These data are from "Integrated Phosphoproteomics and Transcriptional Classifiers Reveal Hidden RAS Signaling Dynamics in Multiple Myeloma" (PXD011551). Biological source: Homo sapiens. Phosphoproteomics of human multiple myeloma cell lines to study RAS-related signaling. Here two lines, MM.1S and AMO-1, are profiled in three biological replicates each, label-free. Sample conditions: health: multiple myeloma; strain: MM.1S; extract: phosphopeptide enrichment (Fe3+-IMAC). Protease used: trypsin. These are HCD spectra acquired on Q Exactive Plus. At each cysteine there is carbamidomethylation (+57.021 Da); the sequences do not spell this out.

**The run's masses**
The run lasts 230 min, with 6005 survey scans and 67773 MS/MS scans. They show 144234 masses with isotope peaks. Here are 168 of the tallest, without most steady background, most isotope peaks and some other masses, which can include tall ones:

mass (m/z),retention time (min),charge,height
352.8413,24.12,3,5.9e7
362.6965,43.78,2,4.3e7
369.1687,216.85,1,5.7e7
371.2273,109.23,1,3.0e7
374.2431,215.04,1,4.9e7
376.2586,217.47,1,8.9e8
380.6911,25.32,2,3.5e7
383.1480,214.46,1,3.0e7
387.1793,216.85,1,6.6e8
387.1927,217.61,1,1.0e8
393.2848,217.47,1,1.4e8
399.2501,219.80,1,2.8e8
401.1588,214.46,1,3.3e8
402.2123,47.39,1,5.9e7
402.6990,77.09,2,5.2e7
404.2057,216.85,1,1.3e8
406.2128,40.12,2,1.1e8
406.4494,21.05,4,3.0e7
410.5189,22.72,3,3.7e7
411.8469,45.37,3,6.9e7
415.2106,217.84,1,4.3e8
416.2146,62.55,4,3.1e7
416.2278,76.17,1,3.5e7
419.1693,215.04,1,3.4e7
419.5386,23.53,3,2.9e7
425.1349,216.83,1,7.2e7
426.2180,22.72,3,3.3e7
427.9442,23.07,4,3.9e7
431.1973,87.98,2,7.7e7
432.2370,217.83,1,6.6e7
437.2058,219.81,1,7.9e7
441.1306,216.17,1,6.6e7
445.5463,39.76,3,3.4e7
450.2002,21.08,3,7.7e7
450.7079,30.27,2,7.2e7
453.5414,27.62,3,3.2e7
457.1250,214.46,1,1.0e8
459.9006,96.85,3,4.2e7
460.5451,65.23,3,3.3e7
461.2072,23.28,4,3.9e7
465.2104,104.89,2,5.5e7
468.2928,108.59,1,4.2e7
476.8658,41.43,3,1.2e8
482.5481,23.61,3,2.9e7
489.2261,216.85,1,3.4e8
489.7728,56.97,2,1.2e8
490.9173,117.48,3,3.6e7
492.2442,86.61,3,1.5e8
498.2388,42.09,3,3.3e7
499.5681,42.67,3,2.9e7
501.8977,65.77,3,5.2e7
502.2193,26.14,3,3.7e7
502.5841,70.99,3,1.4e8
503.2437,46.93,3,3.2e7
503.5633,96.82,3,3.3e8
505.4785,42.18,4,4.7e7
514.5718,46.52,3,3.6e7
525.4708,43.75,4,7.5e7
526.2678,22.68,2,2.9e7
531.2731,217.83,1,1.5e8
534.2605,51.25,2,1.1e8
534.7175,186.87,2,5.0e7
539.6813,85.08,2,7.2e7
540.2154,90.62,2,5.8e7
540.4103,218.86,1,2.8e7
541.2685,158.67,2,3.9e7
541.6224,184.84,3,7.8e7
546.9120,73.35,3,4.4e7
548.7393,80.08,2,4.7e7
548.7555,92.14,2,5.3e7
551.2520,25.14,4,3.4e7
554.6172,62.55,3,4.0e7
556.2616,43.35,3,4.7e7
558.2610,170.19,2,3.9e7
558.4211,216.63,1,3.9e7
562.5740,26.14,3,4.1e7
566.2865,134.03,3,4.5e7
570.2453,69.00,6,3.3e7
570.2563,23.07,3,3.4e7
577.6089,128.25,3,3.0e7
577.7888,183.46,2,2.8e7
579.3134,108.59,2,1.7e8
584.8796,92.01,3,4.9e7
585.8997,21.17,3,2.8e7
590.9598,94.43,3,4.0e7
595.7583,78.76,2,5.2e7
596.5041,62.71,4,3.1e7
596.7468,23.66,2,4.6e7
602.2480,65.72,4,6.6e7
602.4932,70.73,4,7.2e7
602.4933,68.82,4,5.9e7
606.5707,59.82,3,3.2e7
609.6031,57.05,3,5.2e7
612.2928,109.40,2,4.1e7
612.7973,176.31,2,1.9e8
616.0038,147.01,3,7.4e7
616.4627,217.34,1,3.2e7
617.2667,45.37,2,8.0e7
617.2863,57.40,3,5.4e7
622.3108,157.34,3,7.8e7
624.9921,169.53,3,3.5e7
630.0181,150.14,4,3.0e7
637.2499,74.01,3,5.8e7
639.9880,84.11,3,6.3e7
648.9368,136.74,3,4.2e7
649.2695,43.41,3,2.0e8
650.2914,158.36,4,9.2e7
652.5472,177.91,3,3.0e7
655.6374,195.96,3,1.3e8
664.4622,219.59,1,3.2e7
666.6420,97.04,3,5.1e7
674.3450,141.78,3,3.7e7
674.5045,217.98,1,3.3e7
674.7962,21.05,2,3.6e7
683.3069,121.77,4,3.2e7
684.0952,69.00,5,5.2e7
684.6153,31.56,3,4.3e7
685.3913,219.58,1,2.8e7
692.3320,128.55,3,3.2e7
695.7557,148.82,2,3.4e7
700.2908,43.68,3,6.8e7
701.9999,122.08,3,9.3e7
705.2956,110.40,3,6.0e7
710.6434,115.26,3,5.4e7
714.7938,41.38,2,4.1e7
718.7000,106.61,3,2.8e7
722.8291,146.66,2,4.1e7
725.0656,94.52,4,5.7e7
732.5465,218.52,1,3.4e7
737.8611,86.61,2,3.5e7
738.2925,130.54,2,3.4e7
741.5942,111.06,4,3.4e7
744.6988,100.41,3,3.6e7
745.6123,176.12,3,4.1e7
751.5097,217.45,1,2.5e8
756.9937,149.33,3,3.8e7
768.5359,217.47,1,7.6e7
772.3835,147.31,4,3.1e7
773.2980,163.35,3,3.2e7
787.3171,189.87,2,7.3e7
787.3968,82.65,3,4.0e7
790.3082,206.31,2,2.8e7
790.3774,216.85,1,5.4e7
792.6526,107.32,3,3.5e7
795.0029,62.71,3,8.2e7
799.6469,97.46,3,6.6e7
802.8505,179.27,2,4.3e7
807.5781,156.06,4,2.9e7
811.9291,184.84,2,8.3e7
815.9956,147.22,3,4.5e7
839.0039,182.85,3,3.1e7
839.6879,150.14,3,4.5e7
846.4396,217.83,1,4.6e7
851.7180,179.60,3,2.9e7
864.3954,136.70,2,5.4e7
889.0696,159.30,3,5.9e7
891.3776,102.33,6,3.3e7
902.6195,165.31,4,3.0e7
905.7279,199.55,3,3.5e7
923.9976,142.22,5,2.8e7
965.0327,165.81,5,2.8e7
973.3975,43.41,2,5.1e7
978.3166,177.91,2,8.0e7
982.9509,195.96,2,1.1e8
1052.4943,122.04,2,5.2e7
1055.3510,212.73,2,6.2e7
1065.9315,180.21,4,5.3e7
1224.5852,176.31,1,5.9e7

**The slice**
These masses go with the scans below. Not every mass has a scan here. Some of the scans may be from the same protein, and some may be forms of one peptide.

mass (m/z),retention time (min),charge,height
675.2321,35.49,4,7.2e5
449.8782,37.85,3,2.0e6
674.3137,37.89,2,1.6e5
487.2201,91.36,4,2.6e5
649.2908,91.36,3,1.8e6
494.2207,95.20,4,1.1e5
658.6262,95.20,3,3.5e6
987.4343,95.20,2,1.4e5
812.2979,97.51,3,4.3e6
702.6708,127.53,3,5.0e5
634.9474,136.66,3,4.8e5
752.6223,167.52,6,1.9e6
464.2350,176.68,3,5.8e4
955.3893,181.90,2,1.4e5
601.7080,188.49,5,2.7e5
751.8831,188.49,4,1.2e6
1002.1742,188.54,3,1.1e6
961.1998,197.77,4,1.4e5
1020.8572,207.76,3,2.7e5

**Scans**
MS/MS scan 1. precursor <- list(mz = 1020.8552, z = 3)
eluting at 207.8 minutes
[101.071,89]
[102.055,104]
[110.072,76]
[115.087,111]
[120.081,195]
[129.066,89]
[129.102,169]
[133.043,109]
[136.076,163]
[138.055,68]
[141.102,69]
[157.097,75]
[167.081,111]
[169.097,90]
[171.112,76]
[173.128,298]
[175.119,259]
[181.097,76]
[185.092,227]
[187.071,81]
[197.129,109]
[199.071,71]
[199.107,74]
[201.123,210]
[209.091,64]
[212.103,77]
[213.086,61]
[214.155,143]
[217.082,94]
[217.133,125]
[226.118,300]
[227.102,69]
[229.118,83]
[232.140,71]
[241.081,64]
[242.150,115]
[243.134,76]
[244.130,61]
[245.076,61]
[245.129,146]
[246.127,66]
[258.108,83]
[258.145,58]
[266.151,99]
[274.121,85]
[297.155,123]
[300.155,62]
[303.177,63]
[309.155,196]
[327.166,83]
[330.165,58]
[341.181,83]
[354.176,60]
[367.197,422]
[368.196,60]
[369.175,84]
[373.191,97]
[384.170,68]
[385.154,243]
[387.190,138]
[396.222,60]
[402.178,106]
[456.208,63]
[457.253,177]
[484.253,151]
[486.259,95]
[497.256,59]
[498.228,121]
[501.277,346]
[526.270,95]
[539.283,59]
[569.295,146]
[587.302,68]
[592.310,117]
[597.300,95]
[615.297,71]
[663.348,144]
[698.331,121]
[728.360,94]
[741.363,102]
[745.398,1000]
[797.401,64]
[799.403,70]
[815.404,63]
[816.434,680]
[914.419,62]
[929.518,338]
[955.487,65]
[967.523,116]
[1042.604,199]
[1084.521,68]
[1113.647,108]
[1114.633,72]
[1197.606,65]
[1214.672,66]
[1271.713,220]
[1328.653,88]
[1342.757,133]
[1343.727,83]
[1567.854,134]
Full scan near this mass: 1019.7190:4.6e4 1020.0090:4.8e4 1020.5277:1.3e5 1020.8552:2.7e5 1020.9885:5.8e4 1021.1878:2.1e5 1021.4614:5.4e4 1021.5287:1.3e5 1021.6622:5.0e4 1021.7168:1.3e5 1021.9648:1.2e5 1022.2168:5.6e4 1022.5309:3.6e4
Possible sequences: {"TVESGLEVAAAPSVT(ph)PQAGTALLAPFPTQR selected as M+1": "65%", "TVESGLEVAAAPS(ph)VTPQAGTALLAPFPTQR selected as M+1": "35%"}
From: Host cell factor 1 (HCFC1, P51610)
Fragment matches (top candidate): 101.071 -> immonium Q | 102.055 -> immonium E | 120.081 -> immonium F | 129.066 -> int. AG | 141.102 -> int. AP-CO | 157.097 -> int. PS-CO | 167.081 -> int. PS-H2O | 169.097 -> int. AP | 171.112 -> int. GL | 173.128 -> a2 | 175.119 -> y1 | 181.097 -> int. PT-H2O | 185.092 -> int. PS | 199.071 -> int. ES-H2O | 199.107 -> int. PT | 201.123 -> b2 | 217.082 -> int. ES | 217.133 -> int. PF-CO | 226.118 -> int. PQ | 229.118 -> int. VE | 242.150 -> int. VAA | 243.134 -> int. LE | 245.129 -> int. PF | 258.145 -> int. SGL | 297.155 -> int. PQA | 300.155 -> int. GLE | 303.177 -> y2 | 309.155 -> int. PTQ-H2O | 327.166 -> int. PTQ | 330.165 -> b3 | 354.176 -> int. PQAG | 387.190 -> int. ESGL | 456.208 -> b5-H2O | 484.253 -> y4-NH3 | 501.277 -> y4 | 569.295 -> b6-H2O | 587.302 -> b6 | 698.331 -> b7-H2O | 745.398 -> y6 | 797.401 -> b8-H2O | 799.403 -> y7-NH3 | 816.434 -> y7 | 929.518 -> y8 | 967.523 -> y19-H3PO4 2+ | 1042.604 -> y9 | 1113.647 -> y10 | 1271.713 -> y12 | 1342.757 -> y13 | 1567.854 -> y15

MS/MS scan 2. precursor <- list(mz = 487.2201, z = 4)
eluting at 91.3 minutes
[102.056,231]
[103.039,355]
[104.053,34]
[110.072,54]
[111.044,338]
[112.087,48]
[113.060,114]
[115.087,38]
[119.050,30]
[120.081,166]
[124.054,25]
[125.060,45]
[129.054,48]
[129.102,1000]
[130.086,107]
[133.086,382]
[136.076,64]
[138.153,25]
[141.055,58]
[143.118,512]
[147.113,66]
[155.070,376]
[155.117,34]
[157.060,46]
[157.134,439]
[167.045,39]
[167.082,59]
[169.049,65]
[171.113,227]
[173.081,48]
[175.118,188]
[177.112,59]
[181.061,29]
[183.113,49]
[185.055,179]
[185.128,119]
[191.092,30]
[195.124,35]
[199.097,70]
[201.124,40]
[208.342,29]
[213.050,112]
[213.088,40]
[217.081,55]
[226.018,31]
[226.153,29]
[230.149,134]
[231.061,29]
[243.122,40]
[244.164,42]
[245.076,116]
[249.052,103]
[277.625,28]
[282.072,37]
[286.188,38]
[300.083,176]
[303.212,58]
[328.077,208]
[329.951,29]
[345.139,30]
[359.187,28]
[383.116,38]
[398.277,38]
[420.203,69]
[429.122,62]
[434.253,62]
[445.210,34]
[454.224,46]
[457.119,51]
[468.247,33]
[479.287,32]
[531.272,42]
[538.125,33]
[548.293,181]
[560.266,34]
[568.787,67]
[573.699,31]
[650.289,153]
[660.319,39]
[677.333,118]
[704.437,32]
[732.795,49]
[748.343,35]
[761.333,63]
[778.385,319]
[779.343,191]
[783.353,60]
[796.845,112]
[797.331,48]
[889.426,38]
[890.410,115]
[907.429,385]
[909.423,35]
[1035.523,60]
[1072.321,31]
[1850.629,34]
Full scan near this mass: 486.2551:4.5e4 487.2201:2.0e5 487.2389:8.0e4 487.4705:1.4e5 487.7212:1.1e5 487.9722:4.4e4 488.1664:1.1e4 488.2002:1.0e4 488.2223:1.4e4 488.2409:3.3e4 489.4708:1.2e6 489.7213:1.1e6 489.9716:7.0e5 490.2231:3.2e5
Possible sequences: {"VALS(ph)DDETKETENMRK": "99%"}
From: DNA polymerase delta subunit 3 (POLD3, Q15054)
Fragment matches: 102.056 -> immonium E | 104.053 -> immonium M | 112.087 -> immonium R-NH3 | 129.102 -> y1-H2O | 130.086 -> y1-NH3 | 143.118 -> a2 | 147.113 -> y1 | 171.113 -> b2 | 286.188 -> y2-NH3 | 303.212 -> y2 | 345.139 -> int. TEN | 434.253 -> y3 | 445.210 -> y7-H2O 2+ | 454.224 -> y7 2+ | 468.247 -> b5-H3PO4 | 531.272 -> y4-NH3 | 548.293 -> y4 | 568.787 -> y9 2+ | 660.319 -> y5-NH3 | 677.333 -> y5 | 748.343 -> y12 2+ | 778.385 -> y6 | 889.426 -> y7-H2O | 890.410 -> y7-NH3 | 907.429 -> y7 | 1035.523 -> y8

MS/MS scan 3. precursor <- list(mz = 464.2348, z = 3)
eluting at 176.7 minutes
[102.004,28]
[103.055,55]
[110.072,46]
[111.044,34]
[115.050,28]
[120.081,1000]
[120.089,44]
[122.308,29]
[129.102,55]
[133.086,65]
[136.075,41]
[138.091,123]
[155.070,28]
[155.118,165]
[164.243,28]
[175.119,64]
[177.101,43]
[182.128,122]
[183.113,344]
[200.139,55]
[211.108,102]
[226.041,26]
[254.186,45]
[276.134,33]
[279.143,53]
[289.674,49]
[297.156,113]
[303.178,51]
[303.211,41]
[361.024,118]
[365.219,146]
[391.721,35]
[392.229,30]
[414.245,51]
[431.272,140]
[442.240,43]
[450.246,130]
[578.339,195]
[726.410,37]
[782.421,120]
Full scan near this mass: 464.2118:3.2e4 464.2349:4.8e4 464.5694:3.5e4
Possible sequences: {"QVS(ph)ITGFFQRK": "98%"}
From: DNA polymerase delta subunit 3 (POLD3, Q15054)
Fragment matches: 120.081 -> immonium F | 129.102 -> y1-H2O | 200.139 -> a2 | 211.108 -> b2-NH3 | 276.134 -> int. FQ | 289.674 -> y4 2+ | 297.156 -> b3-H3PO4 | 303.211 -> y2 | 391.721 -> y6 2+ | 414.245 -> y3-NH3 | 431.272 -> y3 | 442.240 -> y7 2+ | 578.339 -> y4 | 782.421 -> y6

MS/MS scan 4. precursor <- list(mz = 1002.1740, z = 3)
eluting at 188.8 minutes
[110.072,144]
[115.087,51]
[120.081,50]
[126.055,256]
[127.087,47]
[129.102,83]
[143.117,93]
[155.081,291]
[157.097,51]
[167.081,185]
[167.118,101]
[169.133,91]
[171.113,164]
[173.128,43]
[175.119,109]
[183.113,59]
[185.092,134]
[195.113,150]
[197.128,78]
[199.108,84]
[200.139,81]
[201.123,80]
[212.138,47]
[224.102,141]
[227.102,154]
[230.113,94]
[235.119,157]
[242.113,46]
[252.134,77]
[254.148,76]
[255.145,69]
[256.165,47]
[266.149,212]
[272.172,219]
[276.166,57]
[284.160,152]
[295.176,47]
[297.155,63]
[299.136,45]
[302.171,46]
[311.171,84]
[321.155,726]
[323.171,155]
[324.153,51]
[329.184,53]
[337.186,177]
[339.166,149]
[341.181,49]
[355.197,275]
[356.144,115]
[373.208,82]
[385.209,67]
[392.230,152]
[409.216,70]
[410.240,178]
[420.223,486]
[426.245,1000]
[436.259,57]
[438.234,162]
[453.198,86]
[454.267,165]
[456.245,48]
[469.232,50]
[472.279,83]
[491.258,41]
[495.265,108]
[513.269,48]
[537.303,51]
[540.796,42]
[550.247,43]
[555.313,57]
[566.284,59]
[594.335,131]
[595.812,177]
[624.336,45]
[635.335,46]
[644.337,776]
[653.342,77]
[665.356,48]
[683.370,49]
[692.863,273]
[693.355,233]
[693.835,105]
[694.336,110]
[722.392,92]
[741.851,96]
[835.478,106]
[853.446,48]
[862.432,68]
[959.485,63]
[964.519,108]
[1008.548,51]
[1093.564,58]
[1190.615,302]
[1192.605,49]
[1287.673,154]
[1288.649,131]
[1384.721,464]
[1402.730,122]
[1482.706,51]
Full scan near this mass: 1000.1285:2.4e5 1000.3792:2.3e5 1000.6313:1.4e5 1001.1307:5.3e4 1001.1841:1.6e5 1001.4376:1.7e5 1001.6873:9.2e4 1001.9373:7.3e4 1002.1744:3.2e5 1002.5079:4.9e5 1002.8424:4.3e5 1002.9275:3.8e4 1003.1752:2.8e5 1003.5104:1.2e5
Possible sequences: {"AVTTVTQSTPVPGPSVPPPEELQVS(ph)PGPR": "99%"}
From: Host cell factor 1 (HCFC1, P51610)
Fragment matches: 127.087 -> int. PG-CO | 143.117 -> a2 | 155.081 -> int. PG | 157.097 -> int. PS-CO | 167.081 -> int. PS-H2O | 167.118 -> int. PP-CO | 169.133 -> int. PV-CO | 171.113 -> b2 | 173.128 -> int. VT-CO | 175.119 -> y1 | 183.113 -> int. VT-H2O | 185.092 -> int. PS | 195.113 -> int. PP | 197.128 -> int. PV | 199.108 -> int. TP | 201.123 -> int. VT | 224.102 -> int. GPS-H2O | 227.102 -> int. PE | 230.113 -> int. TQ | 242.113 -> int. GPS | 252.134 -> int. PGP | 254.148 -> b3-H2O | 255.145 -> y2-NH3 | 266.149 -> int. PSV-H2O | 272.172 -> y2 | 284.160 -> int. PSV | 302.171 -> int. VTT | 311.171 -> int. VTQ-H2O | 324.153 -> int. PPE | 329.184 -> int. VTQ | 339.166 -> int. PGPS | 341.181 -> int. GPSV | 355.197 -> b4-H2O | 356.144 -> int. PEE | 373.208 -> b4 | 385.209 -> int. STPV | 409.216 -> y4-NH3 | 426.245 -> y4 | 438.234 -> int. PGPSV | 453.198 -> int. PPEE | 454.267 -> b5-H2O | 469.232 -> int. PEEL | 472.279 -> b5 | 495.265 -> y5-H3PO4 | 550.247 -> int. PPPEE | 555.313 -> b6-H2O | 566.284 -> int. PPEEL | 594.335 -> y6-H3PO4 | 595.812 -> y11-H3PO4 2+ | 644.337 -> y12-H3PO4 2+ | 683.370 -> b7-H2O | 692.863 -> y13-H3PO4 2+ | 694.336 -> int. PPEELQ | 722.392 -> y7-H3PO4 | 741.851 -> y13 2+ | 835.478 -> y8-H3PO4 | 964.519 -> y9-H3PO4 | 1093.564 -> y10-H3PO4 | 1190.615 -> y11-H3PO4 | 1287.673 -> y12-H3PO4 | 1384.721 -> y13-H3PO4 | 1482.706 -> y13

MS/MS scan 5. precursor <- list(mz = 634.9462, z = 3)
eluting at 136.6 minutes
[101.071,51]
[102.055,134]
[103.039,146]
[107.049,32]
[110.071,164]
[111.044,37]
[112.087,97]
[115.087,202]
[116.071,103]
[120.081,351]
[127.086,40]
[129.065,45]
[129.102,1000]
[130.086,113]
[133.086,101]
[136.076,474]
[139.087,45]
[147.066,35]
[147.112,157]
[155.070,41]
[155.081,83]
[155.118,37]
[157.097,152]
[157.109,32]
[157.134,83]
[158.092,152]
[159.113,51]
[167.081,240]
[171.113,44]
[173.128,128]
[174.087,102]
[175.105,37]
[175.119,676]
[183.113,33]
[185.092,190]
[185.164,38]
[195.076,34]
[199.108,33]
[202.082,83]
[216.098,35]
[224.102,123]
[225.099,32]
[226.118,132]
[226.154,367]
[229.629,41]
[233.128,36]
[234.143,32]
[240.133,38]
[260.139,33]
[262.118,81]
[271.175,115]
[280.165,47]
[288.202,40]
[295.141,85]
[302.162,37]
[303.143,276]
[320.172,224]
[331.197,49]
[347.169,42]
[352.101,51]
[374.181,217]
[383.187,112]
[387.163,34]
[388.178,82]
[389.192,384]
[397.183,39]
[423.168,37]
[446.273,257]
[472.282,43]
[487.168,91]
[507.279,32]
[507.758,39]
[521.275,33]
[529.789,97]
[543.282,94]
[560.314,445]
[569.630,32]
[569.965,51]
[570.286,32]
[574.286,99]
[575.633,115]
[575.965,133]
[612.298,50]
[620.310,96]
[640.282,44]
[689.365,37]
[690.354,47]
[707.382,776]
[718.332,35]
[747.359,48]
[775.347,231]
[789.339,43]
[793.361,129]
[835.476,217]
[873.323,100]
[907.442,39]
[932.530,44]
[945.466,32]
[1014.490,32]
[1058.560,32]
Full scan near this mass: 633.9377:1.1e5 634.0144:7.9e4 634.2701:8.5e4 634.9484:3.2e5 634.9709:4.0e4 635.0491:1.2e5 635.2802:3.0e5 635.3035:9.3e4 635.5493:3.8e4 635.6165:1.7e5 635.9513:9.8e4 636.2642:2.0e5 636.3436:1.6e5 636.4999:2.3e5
Possible sequences: {"YRS(ph)PYS(ph)GPKFNSAIR": "95%"}
From: RNA-binding protein 39 (RBM39, Q14498)
Fragment matches: 112.087 -> immonium R-NH3 | 120.081 -> immonium F | 127.086 -> int. GP-CO | 136.076 -> immonium Y | 155.081 -> int. GP | 157.109 -> y1-H2O | 158.092 -> y1-NH3 | 174.087 -> int. NS-CO | 175.119 -> y1 | 202.082 -> int. NS | 226.154 -> int. PK | 262.118 -> int. FN | 271.175 -> y2-NH3 | 288.202 -> y2 | 302.162 -> b2-H2O | 303.143 -> b2-NH3 | 320.172 -> b2 | 389.192 -> b3-H3PO4 | 446.273 -> y4 | 487.168 -> b3 | 529.789 -> y10-H3PO4 2+ | 543.282 -> y5-NH3 | 560.314 -> y5 | 689.365 -> y6-H2O | 690.354 -> y6-NH3 | 707.382 -> y6 | 835.476 -> y7 | 873.323 -> b7-H3PO4 | 932.530 -> y8

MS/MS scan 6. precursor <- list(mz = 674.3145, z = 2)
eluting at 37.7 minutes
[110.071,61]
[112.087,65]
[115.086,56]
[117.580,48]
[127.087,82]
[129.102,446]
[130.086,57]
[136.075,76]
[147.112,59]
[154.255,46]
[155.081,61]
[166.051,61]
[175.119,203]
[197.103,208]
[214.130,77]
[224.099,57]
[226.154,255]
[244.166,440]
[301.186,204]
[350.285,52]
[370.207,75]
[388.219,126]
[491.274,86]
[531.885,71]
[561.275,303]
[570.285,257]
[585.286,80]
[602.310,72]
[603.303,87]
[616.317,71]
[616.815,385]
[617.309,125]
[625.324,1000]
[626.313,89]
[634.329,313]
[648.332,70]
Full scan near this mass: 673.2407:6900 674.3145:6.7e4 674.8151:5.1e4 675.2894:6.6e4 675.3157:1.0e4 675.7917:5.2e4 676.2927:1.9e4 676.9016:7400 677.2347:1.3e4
Possible sequences: {"GRYRS(ph)PYSGPK": "95%"}
From: RNA-binding protein 39 (RBM39, Q14498)
Fragment matches: 112.087 -> immonium R-NH3 | 127.087 -> int. GP-CO | 129.102 -> y1-H2O | 130.086 -> y1-NH3 | 136.075 -> immonium Y | 147.112 -> y1 | 155.081 -> int. GP | 197.103 -> b2-NH3 | 214.130 -> b2 | 226.154 -> y2-H2O | 244.166 -> y2 | 301.186 -> y3 | 370.207 -> y4-H2O | 388.219 -> y4 | 602.310 -> b5-H3PO4 | 625.324 -> p-H3PO4 2+ | 648.332 -> y6

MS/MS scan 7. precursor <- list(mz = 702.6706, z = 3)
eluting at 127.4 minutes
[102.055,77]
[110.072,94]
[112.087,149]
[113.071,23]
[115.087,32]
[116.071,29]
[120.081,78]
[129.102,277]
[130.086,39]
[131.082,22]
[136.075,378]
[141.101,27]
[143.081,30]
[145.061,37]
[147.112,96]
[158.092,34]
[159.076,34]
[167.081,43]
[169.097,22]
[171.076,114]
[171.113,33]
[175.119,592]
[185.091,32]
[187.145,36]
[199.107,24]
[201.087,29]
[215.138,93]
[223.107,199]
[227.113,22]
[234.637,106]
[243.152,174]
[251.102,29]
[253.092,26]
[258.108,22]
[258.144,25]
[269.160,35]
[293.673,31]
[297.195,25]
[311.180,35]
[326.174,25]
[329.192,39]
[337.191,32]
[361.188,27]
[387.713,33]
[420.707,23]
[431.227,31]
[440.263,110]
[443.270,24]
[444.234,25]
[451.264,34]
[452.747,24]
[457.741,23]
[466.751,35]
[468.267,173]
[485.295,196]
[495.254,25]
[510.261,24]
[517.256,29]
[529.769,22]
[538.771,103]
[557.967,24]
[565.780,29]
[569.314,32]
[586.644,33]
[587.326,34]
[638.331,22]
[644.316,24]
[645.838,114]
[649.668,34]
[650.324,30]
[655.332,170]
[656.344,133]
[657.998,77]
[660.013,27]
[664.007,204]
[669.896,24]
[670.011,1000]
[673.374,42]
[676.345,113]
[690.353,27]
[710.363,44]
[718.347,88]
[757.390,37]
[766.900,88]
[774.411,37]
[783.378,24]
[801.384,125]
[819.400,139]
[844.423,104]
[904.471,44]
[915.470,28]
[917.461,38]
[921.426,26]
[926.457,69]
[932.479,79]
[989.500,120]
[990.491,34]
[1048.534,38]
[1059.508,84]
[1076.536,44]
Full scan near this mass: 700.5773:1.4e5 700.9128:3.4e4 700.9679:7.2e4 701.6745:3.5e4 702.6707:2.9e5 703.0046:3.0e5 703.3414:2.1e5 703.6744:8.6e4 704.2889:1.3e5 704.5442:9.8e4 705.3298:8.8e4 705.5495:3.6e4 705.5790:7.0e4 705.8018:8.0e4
Possible sequences: {"SYS(ph)RLETLGSASTSTPGRR": "85%", "S(ph)YSRLETLGSASTSTPGRR": "15%"}
From: Sororin (CDCA5, Q96FF9)
Fragment matches (top candidate): 102.055 -> immonium E | 112.087 -> immonium R-NH3 | 131.082 -> int. SA-CO | 136.075 -> immonium Y | 145.061 -> int. GS | 158.092 -> y1-NH3 | 159.076 -> int. SA | 171.113 -> int. LG | 175.119 -> y1 | 187.145 -> int. TL-CO | 199.107 -> int. TP | 215.138 -> int. TL | 223.107 -> a2 | 234.637 -> y4-NH3 2+ | 243.152 -> y4 2+ | 251.102 -> b2 | 258.144 -> int. LGS | 293.673 -> y5 2+ | 311.180 -> int. PGR | 337.191 -> y6 2+ | 387.713 -> y7 2+ | 431.227 -> y8 2+ | 457.741 -> y9-H2O 2+ | 466.751 -> y9 2+ | 468.267 -> y4-NH3 | 485.295 -> y4 | 495.254 -> b9-H3PO4 2+ | 510.261 -> y10 2+ | 529.769 -> y11-H2O 2+ | 538.771 -> y11 2+ | 569.314 -> y5-NH3 | 645.838 -> y13 2+ | 656.344 -> y6-NH3 | 670.011 -> p-H3PO4 3+ | 673.374 -> y6 | 710.363 -> y14 2+ | 718.347 -> b6-H3PO4 | 757.390 -> y7-NH3 | 766.900 -> y15 2+ | 774.411 -> y7 | 819.400 -> b7-H3PO4 | 844.423 -> y8-NH3 | 915.470 -> y9-NH3 | 917.461 -> b18-H3PO4 2+ | 932.479 -> y9 | 989.500 -> b9-H3PO4 | 1059.508 -> y11-NH3 | 1076.536 -> y11

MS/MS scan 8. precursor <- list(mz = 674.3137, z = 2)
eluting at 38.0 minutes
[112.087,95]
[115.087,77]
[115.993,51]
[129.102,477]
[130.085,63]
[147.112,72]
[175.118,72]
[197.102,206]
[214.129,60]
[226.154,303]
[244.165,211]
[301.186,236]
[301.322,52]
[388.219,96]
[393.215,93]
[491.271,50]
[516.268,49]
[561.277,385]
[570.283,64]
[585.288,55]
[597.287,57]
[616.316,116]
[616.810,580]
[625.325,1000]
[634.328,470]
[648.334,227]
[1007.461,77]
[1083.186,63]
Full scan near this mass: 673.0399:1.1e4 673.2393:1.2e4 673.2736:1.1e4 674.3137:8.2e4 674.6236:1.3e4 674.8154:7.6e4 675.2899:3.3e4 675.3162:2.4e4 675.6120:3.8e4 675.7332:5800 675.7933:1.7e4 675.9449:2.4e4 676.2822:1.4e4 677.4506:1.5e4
Same precursor as scan 6 and at about the same time. The peaks in common include scan 6's b2, y1, y2, y3, y4 and y6.
Possible sequences: {"GRYRS(ph)PYSGPK": "98%"}
From: RNA-binding protein 39 (RBM39, Q14498)
Fragment matches: 112.087 -> immonium R-NH3 | 129.102 -> y1-H2O | 130.085 -> y1-NH3 | 147.112 -> y1 | 197.102 -> b2-NH3 | 214.129 -> b2 | 226.154 -> y2-H2O | 244.165 -> y2 | 301.186 -> y3 | 388.219 -> y4 | 516.268 -> b4-NH3 | 625.325 -> p-H3PO4 2+ | 648.334 -> y6

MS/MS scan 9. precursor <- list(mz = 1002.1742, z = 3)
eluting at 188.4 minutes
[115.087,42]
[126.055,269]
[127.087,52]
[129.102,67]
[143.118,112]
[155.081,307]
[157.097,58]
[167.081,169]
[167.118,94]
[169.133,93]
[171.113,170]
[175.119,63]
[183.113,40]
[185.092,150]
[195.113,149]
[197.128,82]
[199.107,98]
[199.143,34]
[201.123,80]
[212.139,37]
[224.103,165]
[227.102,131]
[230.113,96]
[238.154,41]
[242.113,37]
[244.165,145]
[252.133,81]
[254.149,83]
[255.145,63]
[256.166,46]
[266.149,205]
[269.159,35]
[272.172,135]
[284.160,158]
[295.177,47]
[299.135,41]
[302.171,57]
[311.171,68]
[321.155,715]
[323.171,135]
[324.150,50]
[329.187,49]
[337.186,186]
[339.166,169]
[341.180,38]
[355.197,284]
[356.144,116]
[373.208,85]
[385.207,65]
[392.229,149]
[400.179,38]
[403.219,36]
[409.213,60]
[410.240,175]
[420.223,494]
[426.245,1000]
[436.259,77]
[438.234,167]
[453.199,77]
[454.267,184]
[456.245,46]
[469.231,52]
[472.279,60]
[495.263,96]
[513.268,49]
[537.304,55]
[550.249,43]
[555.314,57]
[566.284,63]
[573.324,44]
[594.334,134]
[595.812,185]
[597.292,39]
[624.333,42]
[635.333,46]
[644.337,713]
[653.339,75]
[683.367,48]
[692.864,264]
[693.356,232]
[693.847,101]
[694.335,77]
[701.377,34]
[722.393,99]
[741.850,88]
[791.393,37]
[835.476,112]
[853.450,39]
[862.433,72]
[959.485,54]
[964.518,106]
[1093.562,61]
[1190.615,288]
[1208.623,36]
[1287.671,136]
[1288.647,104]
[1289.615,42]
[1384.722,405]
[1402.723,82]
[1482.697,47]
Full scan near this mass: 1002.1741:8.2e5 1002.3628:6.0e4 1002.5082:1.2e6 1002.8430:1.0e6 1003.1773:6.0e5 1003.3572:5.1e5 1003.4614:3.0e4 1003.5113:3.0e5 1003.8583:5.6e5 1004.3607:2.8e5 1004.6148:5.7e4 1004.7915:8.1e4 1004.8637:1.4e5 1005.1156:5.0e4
Same precursor as scan 4 and at about the same time. Recurring here: that scan's b2, b4, b5, y1, y2, y4, y13 and y13 2+.
Possible sequences: {"AVTTVTQSTPVPGPSVPPPEELQVS(ph)PGPR": "99%"}
From: Host cell factor 1 (HCFC1, P51610)
Fragment matches: 127.087 -> int. PG-CO | 143.118 -> a2 | 155.081 -> int. PG | 157.097 -> int. PS-CO | 167.081 -> int. PS-H2O | 167.118 -> int. PP-CO | 169.133 -> int. PV-CO | 171.113 -> b2 | 175.119 -> y1 | 183.113 -> int. VT-H2O | 185.092 -> int. PS | 195.113 -> int. PP | 197.128 -> int. PV | 199.107 -> int. TP | 201.123 -> int. VT | 224.103 -> int. GPS-H2O | 227.102 -> int. PE | 230.113 -> int. TQ | 242.113 -> int. GPS | 244.165 -> a3 | 252.133 -> int. PGP | 254.149 -> b3-H2O | 255.145 -> y2-NH3 | 266.149 -> int. PSV-H2O | 272.172 -> y2 | 284.160 -> int. PSV | 302.171 -> int. VTT | 329.187 -> y3 | 339.166 -> int. PGPS | 341.180 -> int. GPSV | 355.197 -> b4-H2O | 356.144 -> int. PEE | 373.208 -> b4 | 385.207 -> int. STPV | 403.219 -> int. TTVT | 409.213 -> y4-NH3 | 426.245 -> y4 | 438.234 -> int. PGPSV | 453.199 -> int. PPEE | 454.267 -> b5-H2O | 469.231 -> int. PEEL | 472.279 -> b5 | 495.263 -> y5-H3PO4 | 550.249 -> int. PPPEE | 555.314 -> b6-H2O | 566.284 -> int. PPEEL | 573.324 -> b6 | 594.334 -> y6-H3PO4 | 595.812 -> y11-H3PO4 2+ | 597.292 -> int. PEELQ | 644.337 -> y12-H3PO4 2+ | 683.367 -> b7-H2O | 692.864 -> y13-H3PO4 2+ | 694.335 -> int. PPEELQ | 701.377 -> b7 | 722.393 -> y7-H3PO4 | 741.850 -> y13 2+ | 791.393 -> y14 2+ | 835.476 -> y8-H3PO4 | 964.518 -> y9-H3PO4 | 1093.562 -> y10-H3PO4 | 1190.615 -> y11-H3PO4 | 1287.671 -> y12-H3PO4 | 1384.722 -> y13-H3PO4 | 1482.697 -> y13

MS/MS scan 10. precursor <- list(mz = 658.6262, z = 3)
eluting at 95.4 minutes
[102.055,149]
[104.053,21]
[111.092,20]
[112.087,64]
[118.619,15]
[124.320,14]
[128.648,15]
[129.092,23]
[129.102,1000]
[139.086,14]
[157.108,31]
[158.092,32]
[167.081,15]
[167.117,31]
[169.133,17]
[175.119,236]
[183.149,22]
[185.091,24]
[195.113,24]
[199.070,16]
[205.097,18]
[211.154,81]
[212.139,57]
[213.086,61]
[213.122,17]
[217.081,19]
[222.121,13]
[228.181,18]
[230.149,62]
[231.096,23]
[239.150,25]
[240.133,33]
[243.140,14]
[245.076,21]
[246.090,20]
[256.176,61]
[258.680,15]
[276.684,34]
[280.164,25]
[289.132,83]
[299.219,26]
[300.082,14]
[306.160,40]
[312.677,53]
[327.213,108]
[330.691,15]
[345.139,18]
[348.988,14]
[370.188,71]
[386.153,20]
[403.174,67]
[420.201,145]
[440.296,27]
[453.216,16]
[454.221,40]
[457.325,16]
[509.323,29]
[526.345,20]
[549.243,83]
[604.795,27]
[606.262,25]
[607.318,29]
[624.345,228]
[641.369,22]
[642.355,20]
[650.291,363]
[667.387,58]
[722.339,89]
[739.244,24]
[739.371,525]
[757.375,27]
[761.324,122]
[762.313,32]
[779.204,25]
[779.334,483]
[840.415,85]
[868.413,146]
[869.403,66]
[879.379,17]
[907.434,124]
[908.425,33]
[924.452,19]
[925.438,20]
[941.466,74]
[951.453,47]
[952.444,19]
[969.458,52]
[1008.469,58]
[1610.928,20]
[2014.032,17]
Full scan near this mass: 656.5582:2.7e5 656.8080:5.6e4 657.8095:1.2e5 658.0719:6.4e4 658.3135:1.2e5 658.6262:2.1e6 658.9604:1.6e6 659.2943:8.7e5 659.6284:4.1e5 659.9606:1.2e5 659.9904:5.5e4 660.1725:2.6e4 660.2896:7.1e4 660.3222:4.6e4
Possible sequences: {"RVALS(ph)DDETKETENMR": "99%"}
From: DNA polymerase delta subunit 3 (POLD3, Q15054)
Fragment matches: 102.055 -> immonium E | 104.053 -> immonium M | 112.087 -> immonium R-NH3 | 157.108 -> y1-H2O | 158.092 -> y1-NH3 | 175.119 -> y1 | 212.139 -> b4-NH3 2+ | 213.086 -> int. ET-H2O | 217.081 -> int. DE-CO | 228.181 -> a2 | 230.149 -> int. TK | 231.096 -> int. ET | 239.150 -> b2-NH3 | 245.076 -> int. DE | 246.090 -> int. NM | 256.176 -> b2 | 289.132 -> y2-NH3 | 299.219 -> a3 | 306.160 -> y2 | 312.677 -> b6-H3PO4 2+ | 327.213 -> b3 | 345.139 -> int. TEN | 370.188 -> b7-H3PO4 2+ | 403.174 -> y3-NH3 | 420.201 -> y3 | 440.296 -> b4 | 454.221 -> y7 2+ | 509.323 -> b5-H3PO4 | 549.243 -> y4 | 624.345 -> b6-H3PO4 | 650.291 -> y5 | 739.371 -> b7-H3PO4 | 761.324 -> y6-H2O | 762.313 -> y6-NH3 | 779.334 -> y6 | 868.413 -> b8-H3PO4 | 907.434 -> y7 | 969.458 -> b9-H3PO4 | 1008.469 -> y8

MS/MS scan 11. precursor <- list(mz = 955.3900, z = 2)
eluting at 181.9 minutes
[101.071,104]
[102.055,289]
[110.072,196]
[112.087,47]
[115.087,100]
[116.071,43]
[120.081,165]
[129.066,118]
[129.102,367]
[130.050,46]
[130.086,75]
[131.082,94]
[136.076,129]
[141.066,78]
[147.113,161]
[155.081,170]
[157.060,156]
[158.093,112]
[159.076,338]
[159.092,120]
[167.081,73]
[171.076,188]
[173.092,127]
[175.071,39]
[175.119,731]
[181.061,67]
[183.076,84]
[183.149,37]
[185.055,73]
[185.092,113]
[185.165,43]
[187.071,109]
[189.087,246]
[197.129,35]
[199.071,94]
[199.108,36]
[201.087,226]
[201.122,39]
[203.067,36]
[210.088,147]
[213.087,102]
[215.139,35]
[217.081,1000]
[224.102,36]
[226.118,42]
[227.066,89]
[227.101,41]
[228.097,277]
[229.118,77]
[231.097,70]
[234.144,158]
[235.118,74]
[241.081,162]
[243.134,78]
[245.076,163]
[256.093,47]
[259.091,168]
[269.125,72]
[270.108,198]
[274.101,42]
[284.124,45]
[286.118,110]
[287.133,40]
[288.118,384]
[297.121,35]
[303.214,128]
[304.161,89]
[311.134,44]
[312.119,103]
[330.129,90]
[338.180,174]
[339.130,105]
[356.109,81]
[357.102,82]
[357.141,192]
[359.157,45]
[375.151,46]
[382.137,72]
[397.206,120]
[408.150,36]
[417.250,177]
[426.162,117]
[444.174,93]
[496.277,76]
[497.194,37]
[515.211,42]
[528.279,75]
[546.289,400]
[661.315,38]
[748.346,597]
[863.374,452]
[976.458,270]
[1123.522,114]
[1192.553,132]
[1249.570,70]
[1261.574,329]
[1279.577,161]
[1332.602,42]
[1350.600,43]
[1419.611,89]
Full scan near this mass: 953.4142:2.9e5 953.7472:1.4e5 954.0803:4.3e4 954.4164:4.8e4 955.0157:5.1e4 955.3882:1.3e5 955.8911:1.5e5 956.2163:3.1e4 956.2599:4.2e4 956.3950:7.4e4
Possible sequences: {"TDASSASS(ph)FLDSDELER": "90%", "TDASSAS(ph)SFLDSDELER": "10%"}
From: RNA-binding protein 39 (RBM39, Q14498)
Fragment matches (top candidate): 102.055 -> immonium E | 112.087 -> immonium R-NH3 | 120.081 -> immonium F | 131.082 -> int. AS-CO | 141.066 -> int. AS-H2O | 157.060 -> int. SS-H2O | 158.093 -> y1-NH3 | 159.076 -> int. AS | 175.071 -> int. SS | 175.119 -> y1 | 185.055 -> int. DS-H2O | 187.071 -> int. DA | 189.087 -> a2 | 199.071 -> b2-H2O | 201.122 -> int. LD-CO | 203.067 -> int. DS | 215.139 -> int. EL-CO | 217.081 -> b2 | 227.066 -> int. DE-H2O | 229.118 -> int. LD | 243.134 -> int. EL | 245.076 -> int. DE | 256.093 -> int. DAS-H2O | 270.108 -> b3-H2O | 274.101 -> int. DAS | 287.133 -> y2-NH3 | 288.118 -> b3 | 304.161 -> y2 | 357.141 -> b4-H2O | 375.151 -> b4 | 417.250 -> y3 | 444.174 -> b5-H2O | 515.211 -> b6-H2O | 528.279 -> y4-H2O | 546.289 -> y4 | 661.315 -> y5 | 748.346 -> y6 | 863.374 -> y7 | 976.458 -> y8 | 1123.522 -> y9 | 1192.553 -> y10-H3PO4 | 1279.577 -> y11-H3PO4

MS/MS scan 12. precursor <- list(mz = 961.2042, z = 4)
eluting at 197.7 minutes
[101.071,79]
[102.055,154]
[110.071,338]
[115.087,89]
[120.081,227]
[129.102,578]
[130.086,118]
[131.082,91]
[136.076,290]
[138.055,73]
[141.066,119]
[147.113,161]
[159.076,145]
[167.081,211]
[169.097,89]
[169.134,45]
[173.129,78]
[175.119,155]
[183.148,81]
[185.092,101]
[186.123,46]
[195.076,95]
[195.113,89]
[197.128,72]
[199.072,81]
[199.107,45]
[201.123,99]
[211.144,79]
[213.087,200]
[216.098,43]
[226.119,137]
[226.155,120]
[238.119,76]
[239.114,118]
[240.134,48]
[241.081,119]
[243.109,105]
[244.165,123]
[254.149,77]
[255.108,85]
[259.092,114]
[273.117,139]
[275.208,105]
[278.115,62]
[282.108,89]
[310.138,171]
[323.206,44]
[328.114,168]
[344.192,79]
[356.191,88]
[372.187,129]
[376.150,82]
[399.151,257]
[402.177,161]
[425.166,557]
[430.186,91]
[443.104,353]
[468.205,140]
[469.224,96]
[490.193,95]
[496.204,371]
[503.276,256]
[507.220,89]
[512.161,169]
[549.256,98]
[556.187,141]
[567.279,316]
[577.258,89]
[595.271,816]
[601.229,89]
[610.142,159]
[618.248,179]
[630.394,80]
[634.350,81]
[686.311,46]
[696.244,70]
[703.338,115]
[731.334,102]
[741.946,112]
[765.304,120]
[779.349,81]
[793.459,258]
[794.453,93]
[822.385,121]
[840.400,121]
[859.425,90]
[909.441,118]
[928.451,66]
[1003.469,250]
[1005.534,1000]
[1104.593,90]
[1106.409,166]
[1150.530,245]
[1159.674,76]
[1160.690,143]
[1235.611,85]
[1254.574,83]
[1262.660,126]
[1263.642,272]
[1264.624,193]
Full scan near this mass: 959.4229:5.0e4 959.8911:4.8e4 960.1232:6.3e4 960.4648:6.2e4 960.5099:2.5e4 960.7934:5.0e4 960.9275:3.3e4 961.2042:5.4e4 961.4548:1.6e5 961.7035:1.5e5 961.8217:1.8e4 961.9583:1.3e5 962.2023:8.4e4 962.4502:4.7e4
Possible sequences: {"GTNVMVTHYFLPPDDAVPS(ph)DDDLGTVPDYNQLKK": "85%"}
From: Host cell factor 1 (HCFC1, P51610)
Fragment matches: 101.071 -> immonium Q | 110.071 -> immonium H | 120.081 -> immonium F | 129.102 -> y1-H2O | 130.086 -> y1-NH3 | 131.082 -> a2 | 136.076 -> immonium Y | 141.066 -> b2-H2O | 147.113 -> y1 | 159.076 -> b2 | 255.108 -> b3-H2O | 273.117 -> b3 | 275.208 -> y2 | 310.138 -> int. PPD | 328.114 -> int. PDD | 344.192 -> a4 | 356.191 -> int. NQL | 372.187 -> b4 | 376.150 -> int. PDY | 399.151 -> int. PDDA | 402.177 -> int. THY | 425.166 -> int. PPDD | 469.224 -> int. MVTH | 490.193 -> int. PDYN | 496.204 -> int. PPDDA | 503.276 -> y8 2+ | 595.271 -> int. PPDDAV | 610.142 -> int. PS(ph)DDD | 618.248 -> int. PDYNQ | 630.394 -> y5 | 686.311 -> b7-NH3 | 703.338 -> b7 | 731.334 -> int. PDYNQL | 793.459 -> y6 | 822.385 -> b8-H2O | 840.400 -> b8 | 1003.469 -> b9 | 1005.534 -> y8 | 1104.593 -> y9 | 1150.530 -> b10 | 1262.660 -> y11 | 1263.642 -> b11

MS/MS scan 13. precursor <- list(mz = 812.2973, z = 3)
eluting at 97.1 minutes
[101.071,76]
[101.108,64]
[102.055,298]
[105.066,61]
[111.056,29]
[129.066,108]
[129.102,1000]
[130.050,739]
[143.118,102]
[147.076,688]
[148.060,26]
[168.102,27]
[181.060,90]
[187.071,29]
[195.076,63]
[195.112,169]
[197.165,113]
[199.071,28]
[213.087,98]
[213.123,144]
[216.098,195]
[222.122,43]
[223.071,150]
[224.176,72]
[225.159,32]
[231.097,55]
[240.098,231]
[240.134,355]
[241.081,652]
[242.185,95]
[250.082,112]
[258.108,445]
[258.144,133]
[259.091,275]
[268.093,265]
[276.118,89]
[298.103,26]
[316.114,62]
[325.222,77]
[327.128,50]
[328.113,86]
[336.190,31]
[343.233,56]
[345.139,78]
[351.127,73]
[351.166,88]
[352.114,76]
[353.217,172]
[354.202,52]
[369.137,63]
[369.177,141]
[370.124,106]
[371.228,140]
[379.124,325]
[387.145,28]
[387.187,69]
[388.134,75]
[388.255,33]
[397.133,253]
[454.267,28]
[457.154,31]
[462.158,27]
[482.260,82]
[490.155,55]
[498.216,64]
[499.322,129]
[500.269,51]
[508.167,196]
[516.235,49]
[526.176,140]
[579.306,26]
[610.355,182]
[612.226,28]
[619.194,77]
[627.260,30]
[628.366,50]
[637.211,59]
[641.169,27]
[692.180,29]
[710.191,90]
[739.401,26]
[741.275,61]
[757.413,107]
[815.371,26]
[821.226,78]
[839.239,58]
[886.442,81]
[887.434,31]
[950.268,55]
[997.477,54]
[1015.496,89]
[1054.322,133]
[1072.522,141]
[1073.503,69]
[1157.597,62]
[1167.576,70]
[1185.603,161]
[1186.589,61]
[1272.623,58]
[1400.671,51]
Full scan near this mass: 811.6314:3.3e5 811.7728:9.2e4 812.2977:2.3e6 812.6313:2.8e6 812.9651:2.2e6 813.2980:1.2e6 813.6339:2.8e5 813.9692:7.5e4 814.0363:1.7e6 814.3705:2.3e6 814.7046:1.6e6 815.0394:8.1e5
Possible sequences: no confident match

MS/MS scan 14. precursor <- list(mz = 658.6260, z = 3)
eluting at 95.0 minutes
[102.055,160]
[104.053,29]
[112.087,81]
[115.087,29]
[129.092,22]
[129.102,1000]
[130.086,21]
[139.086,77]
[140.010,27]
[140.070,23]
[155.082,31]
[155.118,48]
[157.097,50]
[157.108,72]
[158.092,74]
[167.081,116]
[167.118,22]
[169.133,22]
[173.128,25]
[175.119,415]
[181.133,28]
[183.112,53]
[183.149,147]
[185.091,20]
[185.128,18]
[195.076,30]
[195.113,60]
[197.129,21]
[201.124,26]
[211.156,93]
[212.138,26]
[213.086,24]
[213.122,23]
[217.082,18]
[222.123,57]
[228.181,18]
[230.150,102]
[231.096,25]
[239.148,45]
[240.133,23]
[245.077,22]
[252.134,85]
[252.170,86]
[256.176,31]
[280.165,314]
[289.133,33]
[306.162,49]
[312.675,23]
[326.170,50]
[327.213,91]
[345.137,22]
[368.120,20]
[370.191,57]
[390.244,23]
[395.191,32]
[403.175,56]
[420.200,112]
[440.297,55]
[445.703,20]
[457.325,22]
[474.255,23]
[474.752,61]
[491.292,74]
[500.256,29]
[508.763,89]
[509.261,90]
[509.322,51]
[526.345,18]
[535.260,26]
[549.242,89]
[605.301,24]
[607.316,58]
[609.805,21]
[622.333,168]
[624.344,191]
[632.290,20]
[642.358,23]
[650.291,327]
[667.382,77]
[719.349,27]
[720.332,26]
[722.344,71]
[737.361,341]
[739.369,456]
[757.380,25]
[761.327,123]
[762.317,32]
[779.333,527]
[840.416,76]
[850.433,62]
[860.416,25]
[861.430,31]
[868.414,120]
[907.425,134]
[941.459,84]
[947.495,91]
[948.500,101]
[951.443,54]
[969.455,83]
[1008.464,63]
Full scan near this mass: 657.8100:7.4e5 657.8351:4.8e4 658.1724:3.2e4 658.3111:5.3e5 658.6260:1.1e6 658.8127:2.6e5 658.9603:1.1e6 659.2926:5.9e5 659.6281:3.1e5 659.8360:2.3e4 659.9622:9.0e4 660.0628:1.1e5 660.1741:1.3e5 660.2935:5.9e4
Same precursor as scan 10 and at about the same time. Shared peaks include scan 10's y1, y2, y3, y4, y5, y6, y7 and y8.
Possible sequences: {"RVALS(ph)DDETKETENMR": "99%"}
From: DNA polymerase delta subunit 3 (POLD3, Q15054)
Fragment matches: 102.055 -> immonium E | 104.053 -> immonium M | 112.087 -> immonium R-NH3 | 157.108 -> y1-H2O | 158.092 -> y1-NH3 | 175.119 -> y1 | 212.138 -> b4-NH3 2+ | 228.181 -> a2 | 239.148 -> b2-NH3 | 256.176 -> b2 | 289.133 -> y2-NH3 | 306.162 -> y2 | 312.675 -> b6-H3PO4 2+ | 327.213 -> b3 | 345.137 -> int. TEN | 370.191 -> b7-H3PO4 2+ | 403.175 -> y3-NH3 | 420.200 -> y3 | 440.297 -> b4 | 445.703 -> y7-NH3 2+ | 509.322 -> b5-H3PO4 | 549.242 -> y4 | 624.344 -> b6-H3PO4 | 650.291 -> y5 | 739.369 -> b7-H3PO4 | 761.327 -> y6-H2O | 779.333 -> y6 | 868.414 -> b8-H3PO4 | 907.425 -> y7 | 969.455 -> b9-H3PO4 | 1008.464 -> y8

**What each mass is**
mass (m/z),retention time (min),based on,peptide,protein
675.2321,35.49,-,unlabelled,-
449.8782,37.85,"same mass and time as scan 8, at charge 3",GRYRS(ph)PYSGPK,RBM39
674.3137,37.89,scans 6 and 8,GRYRS(ph)PYSGPK,RBM39
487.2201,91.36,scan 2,VALS(ph)DDETKETENMRK,POLD3
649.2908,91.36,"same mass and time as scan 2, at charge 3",VALS(ph)DDETKETENMRK,POLD3
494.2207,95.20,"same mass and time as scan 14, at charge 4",RVALS(ph)DDETKETENMR,POLD3
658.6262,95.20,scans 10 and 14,RVALS(ph)DDETKETENMR,POLD3
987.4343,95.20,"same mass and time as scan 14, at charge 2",RVALS(ph)DDETKETENMR,POLD3
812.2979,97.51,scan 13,unlabelled,-
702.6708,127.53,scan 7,SYS(ph)RLETLGSASTSTPGRR (site uncertain),CDCA5
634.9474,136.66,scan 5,YRS(ph)PYS(ph)GPKFNSAIR,RBM39
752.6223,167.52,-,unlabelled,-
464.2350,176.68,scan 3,QVS(ph)ITGFFQRK,POLD3
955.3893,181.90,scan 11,TDASSASS(ph)FLDSDELER (site uncertain),RBM39
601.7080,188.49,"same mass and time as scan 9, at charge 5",AVTTVTQSTPVPGPSVPPPEELQVS(ph)PGPR,HCFC1
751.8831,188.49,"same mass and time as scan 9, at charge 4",AVTTVTQSTPVPGPSVPPPEELQVS(ph)PGPR,HCFC1
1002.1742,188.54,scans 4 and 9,AVTTVTQSTPVPGPSVPPPEELQVS(ph)PGPR,HCFC1
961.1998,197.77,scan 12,GTNVMVTHYFLPPDDAVPS(ph)DDDLGTVPDYNQLKK,HCFC1
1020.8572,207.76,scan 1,TVESGLEVAAAPSVT(ph)PQAGTALLAPFPTQR selected as M+1 (site uncertain),HCFC1

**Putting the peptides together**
- Scans 1, 4, 9 and 12: 3 peptides of Host cell factor 1 (HCFC1, P51610). These scans cover residues 1386-1415, 1483-1511 and 1820-1853 of its 2035 residues.
- Scans 2, 3, 10 and 14: 3 peptides of DNA polymerase delta subunit 3 (POLD3, Q15054). These scans cover residues 303-319 and 456-466 of its 466 residues.
- Scans 5, 6, 8 and 11: 3 peptides of RNA-binding protein 39 (RBM39, Q14498). These scans cover residues 93-109 and 330-346 of its 530 residues.